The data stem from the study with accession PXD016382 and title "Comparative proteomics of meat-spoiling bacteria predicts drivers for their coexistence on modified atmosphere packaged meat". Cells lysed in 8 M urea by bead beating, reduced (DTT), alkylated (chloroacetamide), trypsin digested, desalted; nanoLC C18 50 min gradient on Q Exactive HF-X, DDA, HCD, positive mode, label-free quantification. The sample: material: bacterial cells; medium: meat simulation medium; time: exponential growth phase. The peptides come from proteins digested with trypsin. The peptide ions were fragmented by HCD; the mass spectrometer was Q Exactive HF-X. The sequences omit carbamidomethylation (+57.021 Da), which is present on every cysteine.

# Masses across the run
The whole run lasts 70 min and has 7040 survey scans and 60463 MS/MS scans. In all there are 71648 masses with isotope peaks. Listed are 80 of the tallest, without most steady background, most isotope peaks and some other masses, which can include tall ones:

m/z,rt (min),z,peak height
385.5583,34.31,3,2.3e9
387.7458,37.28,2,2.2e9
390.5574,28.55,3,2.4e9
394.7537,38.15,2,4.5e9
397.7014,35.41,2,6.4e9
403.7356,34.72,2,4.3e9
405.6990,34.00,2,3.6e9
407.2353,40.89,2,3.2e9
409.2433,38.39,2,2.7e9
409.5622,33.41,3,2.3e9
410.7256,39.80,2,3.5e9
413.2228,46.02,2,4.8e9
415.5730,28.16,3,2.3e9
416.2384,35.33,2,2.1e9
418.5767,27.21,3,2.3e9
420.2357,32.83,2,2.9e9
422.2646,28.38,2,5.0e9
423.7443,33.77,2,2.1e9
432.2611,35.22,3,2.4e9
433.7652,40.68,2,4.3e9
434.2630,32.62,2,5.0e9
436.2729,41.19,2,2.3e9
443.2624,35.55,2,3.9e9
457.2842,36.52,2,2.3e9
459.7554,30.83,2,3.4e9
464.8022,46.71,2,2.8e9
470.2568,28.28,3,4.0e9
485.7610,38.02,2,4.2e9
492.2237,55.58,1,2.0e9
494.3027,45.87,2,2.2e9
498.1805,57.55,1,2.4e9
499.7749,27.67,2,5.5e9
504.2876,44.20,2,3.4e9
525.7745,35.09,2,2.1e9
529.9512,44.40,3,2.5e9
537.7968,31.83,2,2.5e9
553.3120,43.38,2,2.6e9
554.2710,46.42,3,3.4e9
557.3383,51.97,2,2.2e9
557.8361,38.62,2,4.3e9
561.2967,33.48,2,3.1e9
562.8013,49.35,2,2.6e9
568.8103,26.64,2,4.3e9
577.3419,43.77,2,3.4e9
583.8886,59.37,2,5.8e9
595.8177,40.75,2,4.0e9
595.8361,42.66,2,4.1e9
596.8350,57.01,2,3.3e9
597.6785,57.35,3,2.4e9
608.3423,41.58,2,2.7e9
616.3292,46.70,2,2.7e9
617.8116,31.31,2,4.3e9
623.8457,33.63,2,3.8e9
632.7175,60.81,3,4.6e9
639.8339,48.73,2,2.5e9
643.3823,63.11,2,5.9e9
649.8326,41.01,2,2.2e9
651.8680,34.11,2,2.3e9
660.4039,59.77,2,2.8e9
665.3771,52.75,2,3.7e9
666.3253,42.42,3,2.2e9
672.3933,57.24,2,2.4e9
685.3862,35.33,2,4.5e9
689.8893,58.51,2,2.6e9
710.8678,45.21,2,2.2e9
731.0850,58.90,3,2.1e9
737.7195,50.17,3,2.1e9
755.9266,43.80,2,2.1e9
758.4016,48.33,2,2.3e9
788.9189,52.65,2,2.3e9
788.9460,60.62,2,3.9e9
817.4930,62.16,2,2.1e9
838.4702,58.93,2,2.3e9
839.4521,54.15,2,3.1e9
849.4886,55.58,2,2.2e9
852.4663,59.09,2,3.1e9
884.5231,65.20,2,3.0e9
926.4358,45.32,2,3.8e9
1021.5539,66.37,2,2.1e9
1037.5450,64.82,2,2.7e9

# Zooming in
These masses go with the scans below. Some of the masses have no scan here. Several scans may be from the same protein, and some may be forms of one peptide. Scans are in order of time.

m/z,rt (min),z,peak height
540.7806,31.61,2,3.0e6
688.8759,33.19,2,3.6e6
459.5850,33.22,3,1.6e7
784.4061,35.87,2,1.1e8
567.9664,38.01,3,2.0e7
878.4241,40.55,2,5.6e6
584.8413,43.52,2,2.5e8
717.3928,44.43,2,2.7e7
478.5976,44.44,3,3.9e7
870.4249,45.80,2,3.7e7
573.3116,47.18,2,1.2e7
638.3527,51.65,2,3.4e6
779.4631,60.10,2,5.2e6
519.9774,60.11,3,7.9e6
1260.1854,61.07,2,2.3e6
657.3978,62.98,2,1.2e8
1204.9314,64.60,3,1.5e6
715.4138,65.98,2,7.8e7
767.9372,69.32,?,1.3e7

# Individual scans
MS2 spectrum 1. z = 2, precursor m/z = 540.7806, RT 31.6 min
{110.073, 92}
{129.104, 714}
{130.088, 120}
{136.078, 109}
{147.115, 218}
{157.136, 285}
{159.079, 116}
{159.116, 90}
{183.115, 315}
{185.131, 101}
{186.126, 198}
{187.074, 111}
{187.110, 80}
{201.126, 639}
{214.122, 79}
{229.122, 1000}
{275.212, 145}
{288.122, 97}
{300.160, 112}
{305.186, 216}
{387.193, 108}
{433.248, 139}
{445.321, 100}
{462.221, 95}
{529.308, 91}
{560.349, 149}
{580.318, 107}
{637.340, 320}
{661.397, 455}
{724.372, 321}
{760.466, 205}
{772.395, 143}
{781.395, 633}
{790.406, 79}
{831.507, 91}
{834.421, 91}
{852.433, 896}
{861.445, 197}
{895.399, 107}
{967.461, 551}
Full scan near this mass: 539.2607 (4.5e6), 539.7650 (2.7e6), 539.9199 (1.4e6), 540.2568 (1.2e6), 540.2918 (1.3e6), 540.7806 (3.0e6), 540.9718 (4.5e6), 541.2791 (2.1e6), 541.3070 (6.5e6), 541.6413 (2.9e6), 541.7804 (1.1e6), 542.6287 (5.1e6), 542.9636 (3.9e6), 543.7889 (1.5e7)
What it could be:
1) LDAGSGFQGTK [99%]
Ions assigned: 129.104 = y1-18, 130.088 = y1-17, 147.115 = y1, 159.079 = internal GT, 187.074 = internal DA, 201.126 = a2, 229.122 = b2, 300.160 = b3, 305.186 = y3, 433.248 = y4, 580.318 = y5, 637.340 = y6, 724.372 = y7, 781.395 = y8, 834.421 = y9-18, 852.433 = y9, 967.461 = y10
Further peaks fit a co-eluting peptide: KVSVDSSSAVTDAVKK/3 at m/z 540.97, with 275.212 = y2, 445.321 = y4, 529.308 = b5, 560.349 = y5, 661.397 = y6, 760.466 = y7, 790.406 = b8, 831.507 = y8, 861.445 = b9

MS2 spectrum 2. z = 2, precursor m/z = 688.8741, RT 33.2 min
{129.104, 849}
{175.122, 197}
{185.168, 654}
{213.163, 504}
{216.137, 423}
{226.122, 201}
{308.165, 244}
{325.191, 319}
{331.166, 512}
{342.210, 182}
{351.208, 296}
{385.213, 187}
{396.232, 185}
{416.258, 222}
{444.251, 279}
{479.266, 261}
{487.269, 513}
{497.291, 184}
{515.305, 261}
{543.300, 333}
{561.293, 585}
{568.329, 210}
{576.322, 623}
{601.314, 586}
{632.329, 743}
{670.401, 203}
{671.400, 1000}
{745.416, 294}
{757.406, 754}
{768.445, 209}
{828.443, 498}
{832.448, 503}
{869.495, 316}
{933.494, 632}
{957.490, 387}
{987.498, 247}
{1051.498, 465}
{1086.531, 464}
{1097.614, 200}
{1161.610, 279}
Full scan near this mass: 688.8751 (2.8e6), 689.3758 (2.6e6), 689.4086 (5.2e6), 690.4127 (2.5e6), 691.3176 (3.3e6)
What it could be:
1) SKDITSIAPAM[+15.9949]AR [99%]
Ions assigned: 175.122 = y1, 216.137 = b2, 331.166 = b3, 416.258 = a4, 444.251 = b4, 497.291 = y5-64, 561.293 = y5, 568.329 = y6-64, 632.329 = b6, 745.416 = b7, 768.445 = y8-64, 832.448 = y8, 869.495 = y9-64, 933.494 = y9, 1097.614 = y11-64, 1161.610 = y11

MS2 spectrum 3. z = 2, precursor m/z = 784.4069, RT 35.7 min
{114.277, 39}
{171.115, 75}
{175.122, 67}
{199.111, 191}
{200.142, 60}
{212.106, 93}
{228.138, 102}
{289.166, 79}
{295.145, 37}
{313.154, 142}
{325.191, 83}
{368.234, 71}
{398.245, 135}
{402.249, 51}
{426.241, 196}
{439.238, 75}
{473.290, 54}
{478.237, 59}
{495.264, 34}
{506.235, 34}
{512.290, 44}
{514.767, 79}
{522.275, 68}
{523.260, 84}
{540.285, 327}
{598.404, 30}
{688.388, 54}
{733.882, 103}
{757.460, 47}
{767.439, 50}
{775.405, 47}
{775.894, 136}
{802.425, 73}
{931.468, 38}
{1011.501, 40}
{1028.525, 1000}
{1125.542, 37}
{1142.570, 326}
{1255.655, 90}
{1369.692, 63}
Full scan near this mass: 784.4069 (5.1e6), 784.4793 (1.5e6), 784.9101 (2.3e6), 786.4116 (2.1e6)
What it could be:
1) TPNLNPENSQAINR [99%]
Ions assigned: 171.115 = a2, 175.122 = y1, 199.111 = b2, 200.142 = internal NL-28, 212.106 = internal PN, 228.138 = internal NL, 289.166 = y2, 295.145 = b3-18, 313.154 = b3, 325.191 = internal PNL, 398.245 = a4, 402.249 = y3, 426.241 = b4, 439.238 = internal PNLN, 473.290 = y4, 512.290 = a5, 514.767 = y9(2+), 522.275 = b5-18, 523.260 = b5-17, 540.285 = b5, 688.388 = y6, 733.882 = y13(2+), 775.405 = precursor-18(2+), 775.894 = precursor-17(2+), 802.425 = y7, 931.468 = y8, 1011.501 = y9-17, 1028.525 = y9, 1125.542 = y10-17, 1142.570 = y10, 1255.655 = y11, 1369.692 = y12

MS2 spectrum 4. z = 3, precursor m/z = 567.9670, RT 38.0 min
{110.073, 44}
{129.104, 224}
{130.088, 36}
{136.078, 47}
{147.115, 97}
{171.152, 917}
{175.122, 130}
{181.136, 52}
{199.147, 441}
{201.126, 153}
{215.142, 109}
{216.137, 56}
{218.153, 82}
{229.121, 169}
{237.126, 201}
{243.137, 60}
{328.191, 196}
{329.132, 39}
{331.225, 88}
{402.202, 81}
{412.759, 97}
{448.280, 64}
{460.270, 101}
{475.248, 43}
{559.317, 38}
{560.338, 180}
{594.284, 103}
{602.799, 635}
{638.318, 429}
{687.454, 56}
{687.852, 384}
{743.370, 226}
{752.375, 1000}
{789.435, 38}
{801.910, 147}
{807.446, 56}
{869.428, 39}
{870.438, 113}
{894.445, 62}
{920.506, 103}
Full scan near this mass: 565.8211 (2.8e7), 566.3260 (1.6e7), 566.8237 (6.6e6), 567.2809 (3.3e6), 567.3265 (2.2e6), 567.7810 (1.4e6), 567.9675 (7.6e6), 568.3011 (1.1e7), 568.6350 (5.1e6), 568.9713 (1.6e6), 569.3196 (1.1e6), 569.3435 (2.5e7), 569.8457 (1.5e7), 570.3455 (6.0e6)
What it could be:
1) VVEVAPCATLSDERR [99%]
Ions assigned: 171.152 = a2, 175.122 = y1, 181.136 = b2-18, 199.147 = b2, 201.126 = internal LS, 215.142 = internal TL, 229.121 = internal VE, 328.191 = b3, 329.132 = internal APC, 331.225 = y2, 460.270 = y3, 594.284 = y10-17(2+), 602.799 = y10(2+), 638.318 = y11(2+), 687.852 = y12(2+), 743.370 = y13-18(2+), 752.375 = y13(2+), 801.910 = y14(2+)

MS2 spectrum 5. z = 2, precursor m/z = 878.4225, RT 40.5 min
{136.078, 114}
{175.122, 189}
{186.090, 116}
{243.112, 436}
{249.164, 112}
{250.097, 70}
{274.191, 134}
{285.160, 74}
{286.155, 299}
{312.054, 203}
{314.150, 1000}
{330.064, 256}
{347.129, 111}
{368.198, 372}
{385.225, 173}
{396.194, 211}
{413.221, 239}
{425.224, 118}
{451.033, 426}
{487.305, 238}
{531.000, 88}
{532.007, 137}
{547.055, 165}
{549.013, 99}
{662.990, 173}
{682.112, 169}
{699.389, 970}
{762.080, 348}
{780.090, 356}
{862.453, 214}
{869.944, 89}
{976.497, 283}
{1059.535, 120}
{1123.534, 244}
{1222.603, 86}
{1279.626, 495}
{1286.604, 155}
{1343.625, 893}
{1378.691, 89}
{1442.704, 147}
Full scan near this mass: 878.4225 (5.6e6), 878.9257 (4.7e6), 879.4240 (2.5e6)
What it could be:
1) GANAVGYM[+15.9949]NYPDNVVR [99%]
Ions assigned: 136.078 = imm(Y), 175.122 = y1, 186.090 = internal AN, 243.112 = b3, 274.191 = y2, 285.160 = internal NAV, 286.155 = a4, 314.150 = b4, 385.225 = a5, 396.194 = b5-17, 413.221 = b5, 487.305 = y4, 699.389 = y6, 862.453 = y7, 976.497 = y8, 1059.535 = y9-64, 1123.534 = y9, 1222.603 = y10-64, 1279.626 = y11-64, 1286.604 = y10, 1343.625 = y11, 1378.691 = y12-64, 1442.704 = y12

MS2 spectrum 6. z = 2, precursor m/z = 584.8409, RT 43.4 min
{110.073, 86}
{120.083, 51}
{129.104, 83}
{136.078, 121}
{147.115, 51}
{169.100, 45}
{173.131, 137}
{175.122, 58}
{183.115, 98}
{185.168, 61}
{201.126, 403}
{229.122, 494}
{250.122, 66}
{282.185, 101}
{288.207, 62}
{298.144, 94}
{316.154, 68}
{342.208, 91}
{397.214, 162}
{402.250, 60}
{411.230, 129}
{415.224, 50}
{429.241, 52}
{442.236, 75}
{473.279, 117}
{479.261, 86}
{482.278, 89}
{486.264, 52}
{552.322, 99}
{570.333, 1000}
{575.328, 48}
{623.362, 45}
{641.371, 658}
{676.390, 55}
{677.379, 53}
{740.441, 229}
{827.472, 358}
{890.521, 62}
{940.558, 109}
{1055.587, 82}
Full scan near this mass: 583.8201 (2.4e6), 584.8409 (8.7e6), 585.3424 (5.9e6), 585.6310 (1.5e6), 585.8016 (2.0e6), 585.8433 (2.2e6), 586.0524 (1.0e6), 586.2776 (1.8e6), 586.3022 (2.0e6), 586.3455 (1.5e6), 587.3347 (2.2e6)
What it could be:
1) IDLSVAPPAGTK [99%]
Ions assigned: 129.104 = y1-18, 147.115 = y1, 169.100 = internal AP, 201.126 = a2, 229.122 = b2, 298.144 = internal DLS-18, 316.154 = internal DLS, 342.208 = b3, 411.230 = b4-18, 415.224 = internal DLSV, 429.241 = b4, 473.279 = y5, 552.322 = y6-18, 570.333 = y6, 623.362 = y7-18, 641.371 = y7, 740.441 = y8, 827.472 = y9, 940.558 = y10, 1055.587 = y11

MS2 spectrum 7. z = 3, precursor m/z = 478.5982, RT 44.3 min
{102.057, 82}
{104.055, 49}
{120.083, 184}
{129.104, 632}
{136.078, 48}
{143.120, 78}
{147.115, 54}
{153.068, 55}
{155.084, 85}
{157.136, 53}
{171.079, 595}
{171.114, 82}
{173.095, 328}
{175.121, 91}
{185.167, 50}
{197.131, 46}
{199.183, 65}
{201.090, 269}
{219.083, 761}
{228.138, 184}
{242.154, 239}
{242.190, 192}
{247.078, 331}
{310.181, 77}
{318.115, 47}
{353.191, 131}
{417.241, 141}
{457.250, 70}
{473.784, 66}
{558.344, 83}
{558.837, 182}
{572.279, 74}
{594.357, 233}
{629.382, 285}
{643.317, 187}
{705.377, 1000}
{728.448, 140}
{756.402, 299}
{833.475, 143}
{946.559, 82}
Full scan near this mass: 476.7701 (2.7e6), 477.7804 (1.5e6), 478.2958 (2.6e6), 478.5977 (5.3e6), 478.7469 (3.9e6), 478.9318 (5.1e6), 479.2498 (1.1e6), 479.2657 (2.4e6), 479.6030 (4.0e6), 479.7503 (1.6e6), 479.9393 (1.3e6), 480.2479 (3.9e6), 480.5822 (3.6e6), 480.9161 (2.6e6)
What it could be:
1) DMAGILKPQAAYR [99%]
Ions assigned: 104.055 = imm(M), 136.078 = imm(Y), 143.120 = internal GI-28, 171.114 = internal GI, 175.121 = y1, 219.083 = a2, 242.154 = internal AGI, 242.190 = internal LK, 247.078 = b2, 318.115 = b3, 353.191 = y6(2+), 417.241 = y7(2+), 473.784 = y8(2+), 558.837 = y10(2+), 594.357 = y11(2+), 705.377 = y6, 833.475 = y7, 946.559 = y8
Further peaks fit a co-eluting peptide: AELADFYK/2 at m/z 478.75, with 147.115 = y1, 201.090 = b2, 310.181 = y2, 457.250 = y3, 572.279 = y4, 643.317 = y5, 756.402 = y6

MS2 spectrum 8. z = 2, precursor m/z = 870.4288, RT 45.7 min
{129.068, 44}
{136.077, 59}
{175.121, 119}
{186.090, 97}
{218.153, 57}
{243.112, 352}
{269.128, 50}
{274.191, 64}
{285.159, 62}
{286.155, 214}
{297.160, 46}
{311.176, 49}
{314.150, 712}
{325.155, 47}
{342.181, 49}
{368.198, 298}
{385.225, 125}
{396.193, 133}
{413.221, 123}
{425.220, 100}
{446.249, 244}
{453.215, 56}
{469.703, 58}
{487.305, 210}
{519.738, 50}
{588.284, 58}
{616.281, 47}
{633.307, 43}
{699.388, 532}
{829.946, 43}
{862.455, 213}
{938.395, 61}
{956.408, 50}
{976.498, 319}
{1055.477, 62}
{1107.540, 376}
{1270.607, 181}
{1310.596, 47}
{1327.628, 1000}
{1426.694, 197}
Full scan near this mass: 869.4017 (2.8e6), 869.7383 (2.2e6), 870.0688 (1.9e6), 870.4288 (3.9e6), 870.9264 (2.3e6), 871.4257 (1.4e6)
Compared with scan 5, this peptide measures about 15.99 Da lighter. The peaks in common include that scan's b4, b5, y1, y2, y4, y6, y7 and y8. Shifted by that mass: scan 5's y9 to 1107.540, y10 to 1270.607, y11 to 1327.628, y12 to 1426.694.
What it could be:
1) GANAVGYMNYPDNVVR [99%]
Ions assigned: 129.068 = b2, 136.077 = imm(Y), 175.121 = y1, 186.090 = internal AN, 243.112 = b3, 274.191 = y2, 285.159 = internal NAV, 286.155 = a4, 314.150 = b4, 342.181 = internal NAVG, 385.225 = a5, 396.193 = b5-17, 413.221 = b5, 453.215 = b6-17, 487.305 = y4, 616.281 = b7-17, 633.307 = b7, 699.388 = y6, 862.455 = y7, 976.498 = y8, 1107.540 = y9, 1270.607 = y10, 1310.596 = y11-17, 1327.628 = y11, 1426.694 = y12

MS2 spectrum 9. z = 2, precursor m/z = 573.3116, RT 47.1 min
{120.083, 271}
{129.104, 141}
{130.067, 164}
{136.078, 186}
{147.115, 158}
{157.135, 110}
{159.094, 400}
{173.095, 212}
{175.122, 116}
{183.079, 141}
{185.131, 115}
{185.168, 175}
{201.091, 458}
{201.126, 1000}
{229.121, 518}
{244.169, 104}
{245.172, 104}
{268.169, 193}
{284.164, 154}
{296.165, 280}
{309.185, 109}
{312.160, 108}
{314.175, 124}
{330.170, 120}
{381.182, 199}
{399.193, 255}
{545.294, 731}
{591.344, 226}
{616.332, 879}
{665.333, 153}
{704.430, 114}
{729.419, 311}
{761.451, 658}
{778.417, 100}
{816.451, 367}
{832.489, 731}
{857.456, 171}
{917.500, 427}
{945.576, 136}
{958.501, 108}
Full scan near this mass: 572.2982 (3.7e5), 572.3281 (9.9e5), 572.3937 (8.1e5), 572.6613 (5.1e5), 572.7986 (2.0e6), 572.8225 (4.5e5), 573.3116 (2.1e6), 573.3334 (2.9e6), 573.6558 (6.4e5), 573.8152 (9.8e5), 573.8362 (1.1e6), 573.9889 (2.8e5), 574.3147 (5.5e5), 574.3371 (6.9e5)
What it could be:
1) DITSIAPAMAR [99%]
Ions assigned: 157.135 = internal IA-28, 175.122 = y1, 185.131 = internal IA, 201.126 = a2, 229.121 = b2, 312.160 = b3-18, 330.170 = b3, 399.193 = b4-18, 545.294 = y5, 616.332 = y6, 729.419 = y7, 816.451 = y8, 917.500 = y9
Further peaks fit a co-eluting peptide: EAIAGLTETLK/2 at m/z 573.33, with 147.115 = y1, 201.091 = b2, 314.175 = b3, 591.344 = y5, 704.430 = y6, 761.451 = y7, 832.489 = y8, 945.576 = y9

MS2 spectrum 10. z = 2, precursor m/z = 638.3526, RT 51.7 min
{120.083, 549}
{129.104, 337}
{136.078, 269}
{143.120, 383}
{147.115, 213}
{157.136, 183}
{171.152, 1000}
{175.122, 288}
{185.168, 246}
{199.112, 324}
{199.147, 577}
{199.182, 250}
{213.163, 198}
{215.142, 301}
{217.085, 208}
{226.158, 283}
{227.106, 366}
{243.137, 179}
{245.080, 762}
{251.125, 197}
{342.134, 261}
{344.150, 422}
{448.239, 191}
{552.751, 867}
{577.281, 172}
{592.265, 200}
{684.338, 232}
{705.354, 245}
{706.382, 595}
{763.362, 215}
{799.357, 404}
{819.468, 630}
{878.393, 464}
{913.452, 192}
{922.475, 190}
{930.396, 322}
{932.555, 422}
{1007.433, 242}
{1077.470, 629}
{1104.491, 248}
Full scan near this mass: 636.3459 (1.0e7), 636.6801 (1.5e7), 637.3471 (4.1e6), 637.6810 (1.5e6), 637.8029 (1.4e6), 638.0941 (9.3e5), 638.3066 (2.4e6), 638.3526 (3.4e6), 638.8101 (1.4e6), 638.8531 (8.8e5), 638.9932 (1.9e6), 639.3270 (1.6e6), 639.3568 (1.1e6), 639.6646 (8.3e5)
What it could be:
1) N[+0.9840]EVLLTDTTLR [98%]
Ions assigned: 175.122 = y1, 217.085 = a2, 245.080 = b2, 344.150 = b3, 706.382 = y6, 819.468 = y7, 932.555 = y8

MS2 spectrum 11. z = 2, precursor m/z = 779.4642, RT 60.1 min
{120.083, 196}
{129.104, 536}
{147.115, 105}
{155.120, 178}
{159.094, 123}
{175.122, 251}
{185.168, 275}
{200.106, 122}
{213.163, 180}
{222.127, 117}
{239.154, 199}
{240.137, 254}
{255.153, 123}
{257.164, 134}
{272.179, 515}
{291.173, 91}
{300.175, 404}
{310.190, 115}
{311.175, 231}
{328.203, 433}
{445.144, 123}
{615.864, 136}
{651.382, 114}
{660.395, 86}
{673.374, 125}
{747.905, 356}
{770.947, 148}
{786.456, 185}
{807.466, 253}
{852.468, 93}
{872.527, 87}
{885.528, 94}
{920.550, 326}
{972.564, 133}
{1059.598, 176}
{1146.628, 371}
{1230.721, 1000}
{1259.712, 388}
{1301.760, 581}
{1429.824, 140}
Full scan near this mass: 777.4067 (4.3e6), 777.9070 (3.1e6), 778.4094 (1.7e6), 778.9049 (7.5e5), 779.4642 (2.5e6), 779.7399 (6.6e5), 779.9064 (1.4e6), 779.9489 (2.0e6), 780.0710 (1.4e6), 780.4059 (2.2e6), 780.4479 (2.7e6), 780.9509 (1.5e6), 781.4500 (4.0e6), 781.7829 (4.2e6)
What it could be:
1) KQAPNVLFQMLLR [99%]
Ions assigned: 120.083 = imm(F), 175.122 = y1, 185.168 = internal VL-28, 200.106 = internal QA, 213.163 = internal VL, 239.154 = b2-18, 240.137 = b2-17, 257.164 = b2, 310.190 = b3-18, 311.175 = b3-17, 328.203 = b3, 615.864 = y10(2+), 651.382 = y11(2+), 660.395 = y5, 770.947 = precursor-17(2+), 807.466 = y6, 920.550 = y7, 1230.721 = y10, 1301.760 = y11, 1429.824 = y12
Further peaks fit a co-eluting peptide: WLLSSSVIEQLQR/2 at m/z 779.95, with 300.175 = b2, 673.374 = y5, 786.456 = y6, 885.528 = y7, 972.564 = y8, 1059.598 = y9, 1146.628 = y10, 1259.712 = y11

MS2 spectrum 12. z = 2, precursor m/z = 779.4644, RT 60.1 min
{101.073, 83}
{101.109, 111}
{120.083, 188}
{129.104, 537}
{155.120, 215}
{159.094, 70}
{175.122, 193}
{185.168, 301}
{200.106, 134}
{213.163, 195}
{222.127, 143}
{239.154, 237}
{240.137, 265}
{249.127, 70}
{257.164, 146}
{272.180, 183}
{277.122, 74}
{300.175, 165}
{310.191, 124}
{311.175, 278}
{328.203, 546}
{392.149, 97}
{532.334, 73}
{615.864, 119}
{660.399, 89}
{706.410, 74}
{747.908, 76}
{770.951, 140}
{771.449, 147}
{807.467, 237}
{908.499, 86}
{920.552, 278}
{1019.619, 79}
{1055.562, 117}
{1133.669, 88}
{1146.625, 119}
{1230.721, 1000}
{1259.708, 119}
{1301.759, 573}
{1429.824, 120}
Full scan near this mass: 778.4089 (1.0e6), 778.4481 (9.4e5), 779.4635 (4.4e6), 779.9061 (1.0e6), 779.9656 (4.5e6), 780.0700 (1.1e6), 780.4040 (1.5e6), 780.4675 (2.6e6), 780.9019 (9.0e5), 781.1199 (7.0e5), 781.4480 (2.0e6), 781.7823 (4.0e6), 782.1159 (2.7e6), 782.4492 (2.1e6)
The same precursor as scan 11 and at about the same time. Recurring here: that scan's y1, y5, y6, y7, y10, y10(2+), y11 and y12.
What it could be:
1) KQAPNVLFQMLLR [99%]
Ions assigned: 101.073 = imm(Q), 101.109 = a1, 120.083 = imm(F), 175.122 = y1, 185.168 = internal VL-28, 200.106 = internal QA, 213.163 = internal VL, 239.154 = b2-18, 240.137 = b2-17, 257.164 = b2, 310.191 = b3-18, 311.175 = b3-17, 328.203 = b3, 532.334 = y4, 615.864 = y10(2+), 660.399 = y5, 770.951 = precursor-17(2+), 771.449 = precursor-17(2+) 13C, 807.467 = y6, 920.552 = y7, 1019.619 = y8, 1133.669 = y9, 1230.721 = y10, 1301.759 = y11, 1429.824 = y12

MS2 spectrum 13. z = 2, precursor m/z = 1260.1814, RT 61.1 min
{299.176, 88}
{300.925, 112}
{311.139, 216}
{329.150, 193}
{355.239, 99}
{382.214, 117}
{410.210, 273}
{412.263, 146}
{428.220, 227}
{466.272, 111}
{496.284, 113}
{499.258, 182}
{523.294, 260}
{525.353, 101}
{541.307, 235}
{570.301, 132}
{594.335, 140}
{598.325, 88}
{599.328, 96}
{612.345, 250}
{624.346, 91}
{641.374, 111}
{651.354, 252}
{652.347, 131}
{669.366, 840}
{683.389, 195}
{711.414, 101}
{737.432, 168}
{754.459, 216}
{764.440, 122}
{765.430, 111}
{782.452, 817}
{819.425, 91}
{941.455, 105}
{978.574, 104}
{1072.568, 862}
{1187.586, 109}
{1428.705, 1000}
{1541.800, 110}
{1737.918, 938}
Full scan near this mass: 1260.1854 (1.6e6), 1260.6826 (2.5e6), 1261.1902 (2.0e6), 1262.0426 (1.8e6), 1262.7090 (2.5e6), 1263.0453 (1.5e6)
What it could be:
1) EQAVLAGIPVIPGSN[+0.9840]GPVSDLEEVK [90%]
Ions assigned: 299.176 = internal QAV, 311.139 = b3-18, 329.150 = b3, 355.239 = internal AVLA, 410.210 = b4-18, 412.263 = internal QAVL, 428.220 = b4, 523.294 = b5-18, 541.307 = b5, 594.335 = b6-18, 612.345 = b6, 641.374 = a7, 651.354 = b7-18, 669.366 = b7, 754.459 = a8, 764.440 = b8-18, 765.430 = b8-17, 782.452 = b8, 819.425 = y7, 978.574 = b10, 1072.568 = y10, 1187.586 = y11, 1428.705 = y14, 1541.800 = y15, 1737.918 = y17

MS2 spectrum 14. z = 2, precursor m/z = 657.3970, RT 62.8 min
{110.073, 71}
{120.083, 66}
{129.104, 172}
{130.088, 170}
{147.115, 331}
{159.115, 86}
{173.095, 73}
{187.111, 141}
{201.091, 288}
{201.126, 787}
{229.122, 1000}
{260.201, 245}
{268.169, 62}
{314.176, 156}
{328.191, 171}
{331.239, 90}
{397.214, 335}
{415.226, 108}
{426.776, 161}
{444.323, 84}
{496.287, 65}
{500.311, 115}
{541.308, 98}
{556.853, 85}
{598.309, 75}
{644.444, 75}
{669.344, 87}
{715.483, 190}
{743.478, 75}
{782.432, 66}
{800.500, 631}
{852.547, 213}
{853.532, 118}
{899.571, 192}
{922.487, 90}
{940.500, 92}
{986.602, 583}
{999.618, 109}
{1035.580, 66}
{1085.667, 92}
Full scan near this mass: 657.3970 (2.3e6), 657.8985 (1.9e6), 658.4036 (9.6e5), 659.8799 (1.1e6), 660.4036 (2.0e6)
What it could be:
1) DLVSVGADILAIK [99%]
Ions assigned: 129.104 = y1-18, 130.088 = y1-17, 147.115 = y1, 159.115 = internal VS-28, 187.111 = internal VS, 201.126 = a2, 229.122 = b2, 260.201 = y2, 328.191 = b3, 331.239 = y3, 397.214 = b4-18, 415.226 = b4, 444.323 = y4, 496.287 = b5-18, 743.478 = y7, 800.500 = y8, 899.571 = y9, 986.602 = y10, 1085.667 = y11

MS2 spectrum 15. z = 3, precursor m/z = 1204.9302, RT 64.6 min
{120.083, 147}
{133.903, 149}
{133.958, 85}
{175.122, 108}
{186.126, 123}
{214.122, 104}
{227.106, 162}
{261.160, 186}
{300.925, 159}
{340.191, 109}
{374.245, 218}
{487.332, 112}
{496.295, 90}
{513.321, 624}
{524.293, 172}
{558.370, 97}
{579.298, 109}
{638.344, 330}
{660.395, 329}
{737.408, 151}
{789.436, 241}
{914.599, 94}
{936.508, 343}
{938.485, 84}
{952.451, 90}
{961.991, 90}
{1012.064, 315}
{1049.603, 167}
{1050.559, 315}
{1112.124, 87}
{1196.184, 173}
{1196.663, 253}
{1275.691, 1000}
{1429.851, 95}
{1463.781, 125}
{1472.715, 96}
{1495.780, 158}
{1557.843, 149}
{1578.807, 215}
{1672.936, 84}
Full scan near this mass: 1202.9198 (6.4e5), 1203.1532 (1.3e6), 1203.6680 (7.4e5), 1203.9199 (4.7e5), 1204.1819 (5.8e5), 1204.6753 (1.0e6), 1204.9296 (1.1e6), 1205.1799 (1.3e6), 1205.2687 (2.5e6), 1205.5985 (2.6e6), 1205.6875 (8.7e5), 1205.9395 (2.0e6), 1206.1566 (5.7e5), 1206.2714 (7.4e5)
What it could be:
1) NVVEHPNFISGN[+0.9840]YNTSFIDSTPELFEFPQLR [60%]
2) NVVEHPNFISGNYN[+0.9840]TSFIDSTPELFEFPQLR [15%]
3) other [25%]
Same sequence; the site is what is uncertain.
Ions assigned for the first candidate: 120.083 = imm(F), 175.122 = y1, 186.126 = a2, 214.122 = b2, 227.106 = internal PE, 340.191 = internal PEL, 496.295 = y4-17, 513.321 = y4, 579.298 = b5, 638.344 = y10(2+), 660.395 = y5, 789.436 = y6, 936.508 = y7, 952.451 = b17-18(2+), 1049.603 = y8, 1050.559 = b9, 1275.691 = y10, 1463.781 = y12, 1472.715 = b13, 1578.807 = y13

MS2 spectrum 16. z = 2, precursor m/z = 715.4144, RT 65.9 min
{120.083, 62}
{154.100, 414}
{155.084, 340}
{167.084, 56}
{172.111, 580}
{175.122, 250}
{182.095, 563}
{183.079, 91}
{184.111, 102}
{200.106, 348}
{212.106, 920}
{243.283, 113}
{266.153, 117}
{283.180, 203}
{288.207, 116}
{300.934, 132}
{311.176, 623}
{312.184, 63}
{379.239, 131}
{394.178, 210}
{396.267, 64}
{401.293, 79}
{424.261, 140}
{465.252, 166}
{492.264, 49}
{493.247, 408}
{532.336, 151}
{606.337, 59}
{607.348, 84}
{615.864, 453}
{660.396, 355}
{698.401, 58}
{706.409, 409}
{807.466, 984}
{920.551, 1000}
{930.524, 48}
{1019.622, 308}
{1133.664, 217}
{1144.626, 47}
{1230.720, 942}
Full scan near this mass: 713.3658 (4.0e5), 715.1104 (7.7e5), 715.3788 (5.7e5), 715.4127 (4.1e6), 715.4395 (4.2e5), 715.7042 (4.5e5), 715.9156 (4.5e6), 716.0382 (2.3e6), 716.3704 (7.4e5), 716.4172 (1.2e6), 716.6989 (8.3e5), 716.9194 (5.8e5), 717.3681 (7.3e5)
Relative to scan 11, this peptide measures about 128.10 Da lighter. Shared peaks include scan 11's y1, y5, y6, y7, y10 and y10(2+). Shifted by that mass: that scan's b3 to 200.106 (b2 here).
What it could be:
1) QAPNVLFQMLLR [99%]
Ions assigned: 120.083 = imm(F), 172.111 = a2, 175.122 = y1, 182.095 = b2-18, 183.079 = b2-17, 184.111 = internal PN-28, 200.106 = b2, 212.106 = internal PN, 288.207 = y2, 311.176 = internal PNV, 394.178 = b4-17, 401.293 = y3, 424.261 = internal PNVL, 492.264 = b5-18, 493.247 = b5-17, 532.336 = y4, 606.337 = b6-17, 607.348 = y10-17(2+), 615.864 = y10(2+), 660.396 = y5, 706.409 = precursor-18(2+), 807.466 = y6, 920.551 = y7, 1019.622 = y8, 1133.664 = y9, 1230.720 = y10

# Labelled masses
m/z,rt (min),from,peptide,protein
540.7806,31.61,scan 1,LDAGSGFQGTK,Pyruvate carboxylase (A0A1D2LTM3)
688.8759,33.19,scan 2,SKDITSIAPAM[+15.9949]AR,Pyruvate carboxylase (A0A1D2LTM3)
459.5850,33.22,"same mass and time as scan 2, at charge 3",SKDITSIAPAM[+15.9949]AR,Pyruvate carboxylase (A0A1D2LTM3)
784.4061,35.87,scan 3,TPNLNPENSQAINR,Pyruvate carboxylase (A0A1D2LTM3)
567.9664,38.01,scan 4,VVEVAPCATLSDERR,Pyruvate carboxylase (A0A1D2LTM3)
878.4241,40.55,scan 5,GANAVGYM[+15.9949]NYPDNVVR,Pyruvate carboxylase (A0A1D2LTM3)
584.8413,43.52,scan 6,IDLSVAPPAGTK,Pyruvate carboxylase (A0A1D2LTM3)
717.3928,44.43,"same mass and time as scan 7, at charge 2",DMAGILKPQAAYR,Pyruvate carboxylase (A0A1D2LTM3)
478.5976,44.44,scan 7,DMAGILKPQAAYR,Pyruvate carboxylase (A0A1D2LTM3)
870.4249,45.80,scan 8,GANAVGYMNYPDNVVR,Pyruvate carboxylase (A0A1D2LTM3)
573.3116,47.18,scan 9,DITSIAPAMAR,Pyruvate carboxylase (A0A1D2LTM3)
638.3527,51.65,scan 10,N[+0.9840]EVLLTDTTLR,Pyruvate carboxylase (A0A1D2LTM3)
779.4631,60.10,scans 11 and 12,KQAPNVLFQMLLR,Pyruvate carboxylase (A0A1D2LTM3)
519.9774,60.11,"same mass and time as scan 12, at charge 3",KQAPNVLFQMLLR,Pyruvate carboxylase (A0A1D2LTM3)
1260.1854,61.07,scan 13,EQAVLAGIPVIPGSN[+0.9840]GPVSDLEEVK,Pyruvate carboxylase (A0A1D2LTM3)
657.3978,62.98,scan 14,DLVSVGADILAIK,Pyruvate carboxylase (A0A1D2LTM3)
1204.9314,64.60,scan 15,NVVEHPNFISGN[+0.9840]YNTSFIDSTPELFEFPQLR (uncertain),"Pyruvate carboxylase (A0A1D2LTM3), if the peptide is right"
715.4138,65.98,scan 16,QAPNVLFQMLLR,Pyruvate carboxylase (A0A1D2LTM3)
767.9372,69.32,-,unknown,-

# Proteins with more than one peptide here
- Scans 1, 2, 3, 4, 5, 6, 7, 8, 9, 10, 11, 12, 13, 14 and 16: 13 peptides of Pyruvate carboxylase (CNY62_02285, A0A1D2LTM3). These scans cover residues 124-148, 241-255, 376-386, 500-511, 530-540, 553-565, 601-629, 698-723 and 791-804 of its 1144 residues. Scan 15 may belong here too.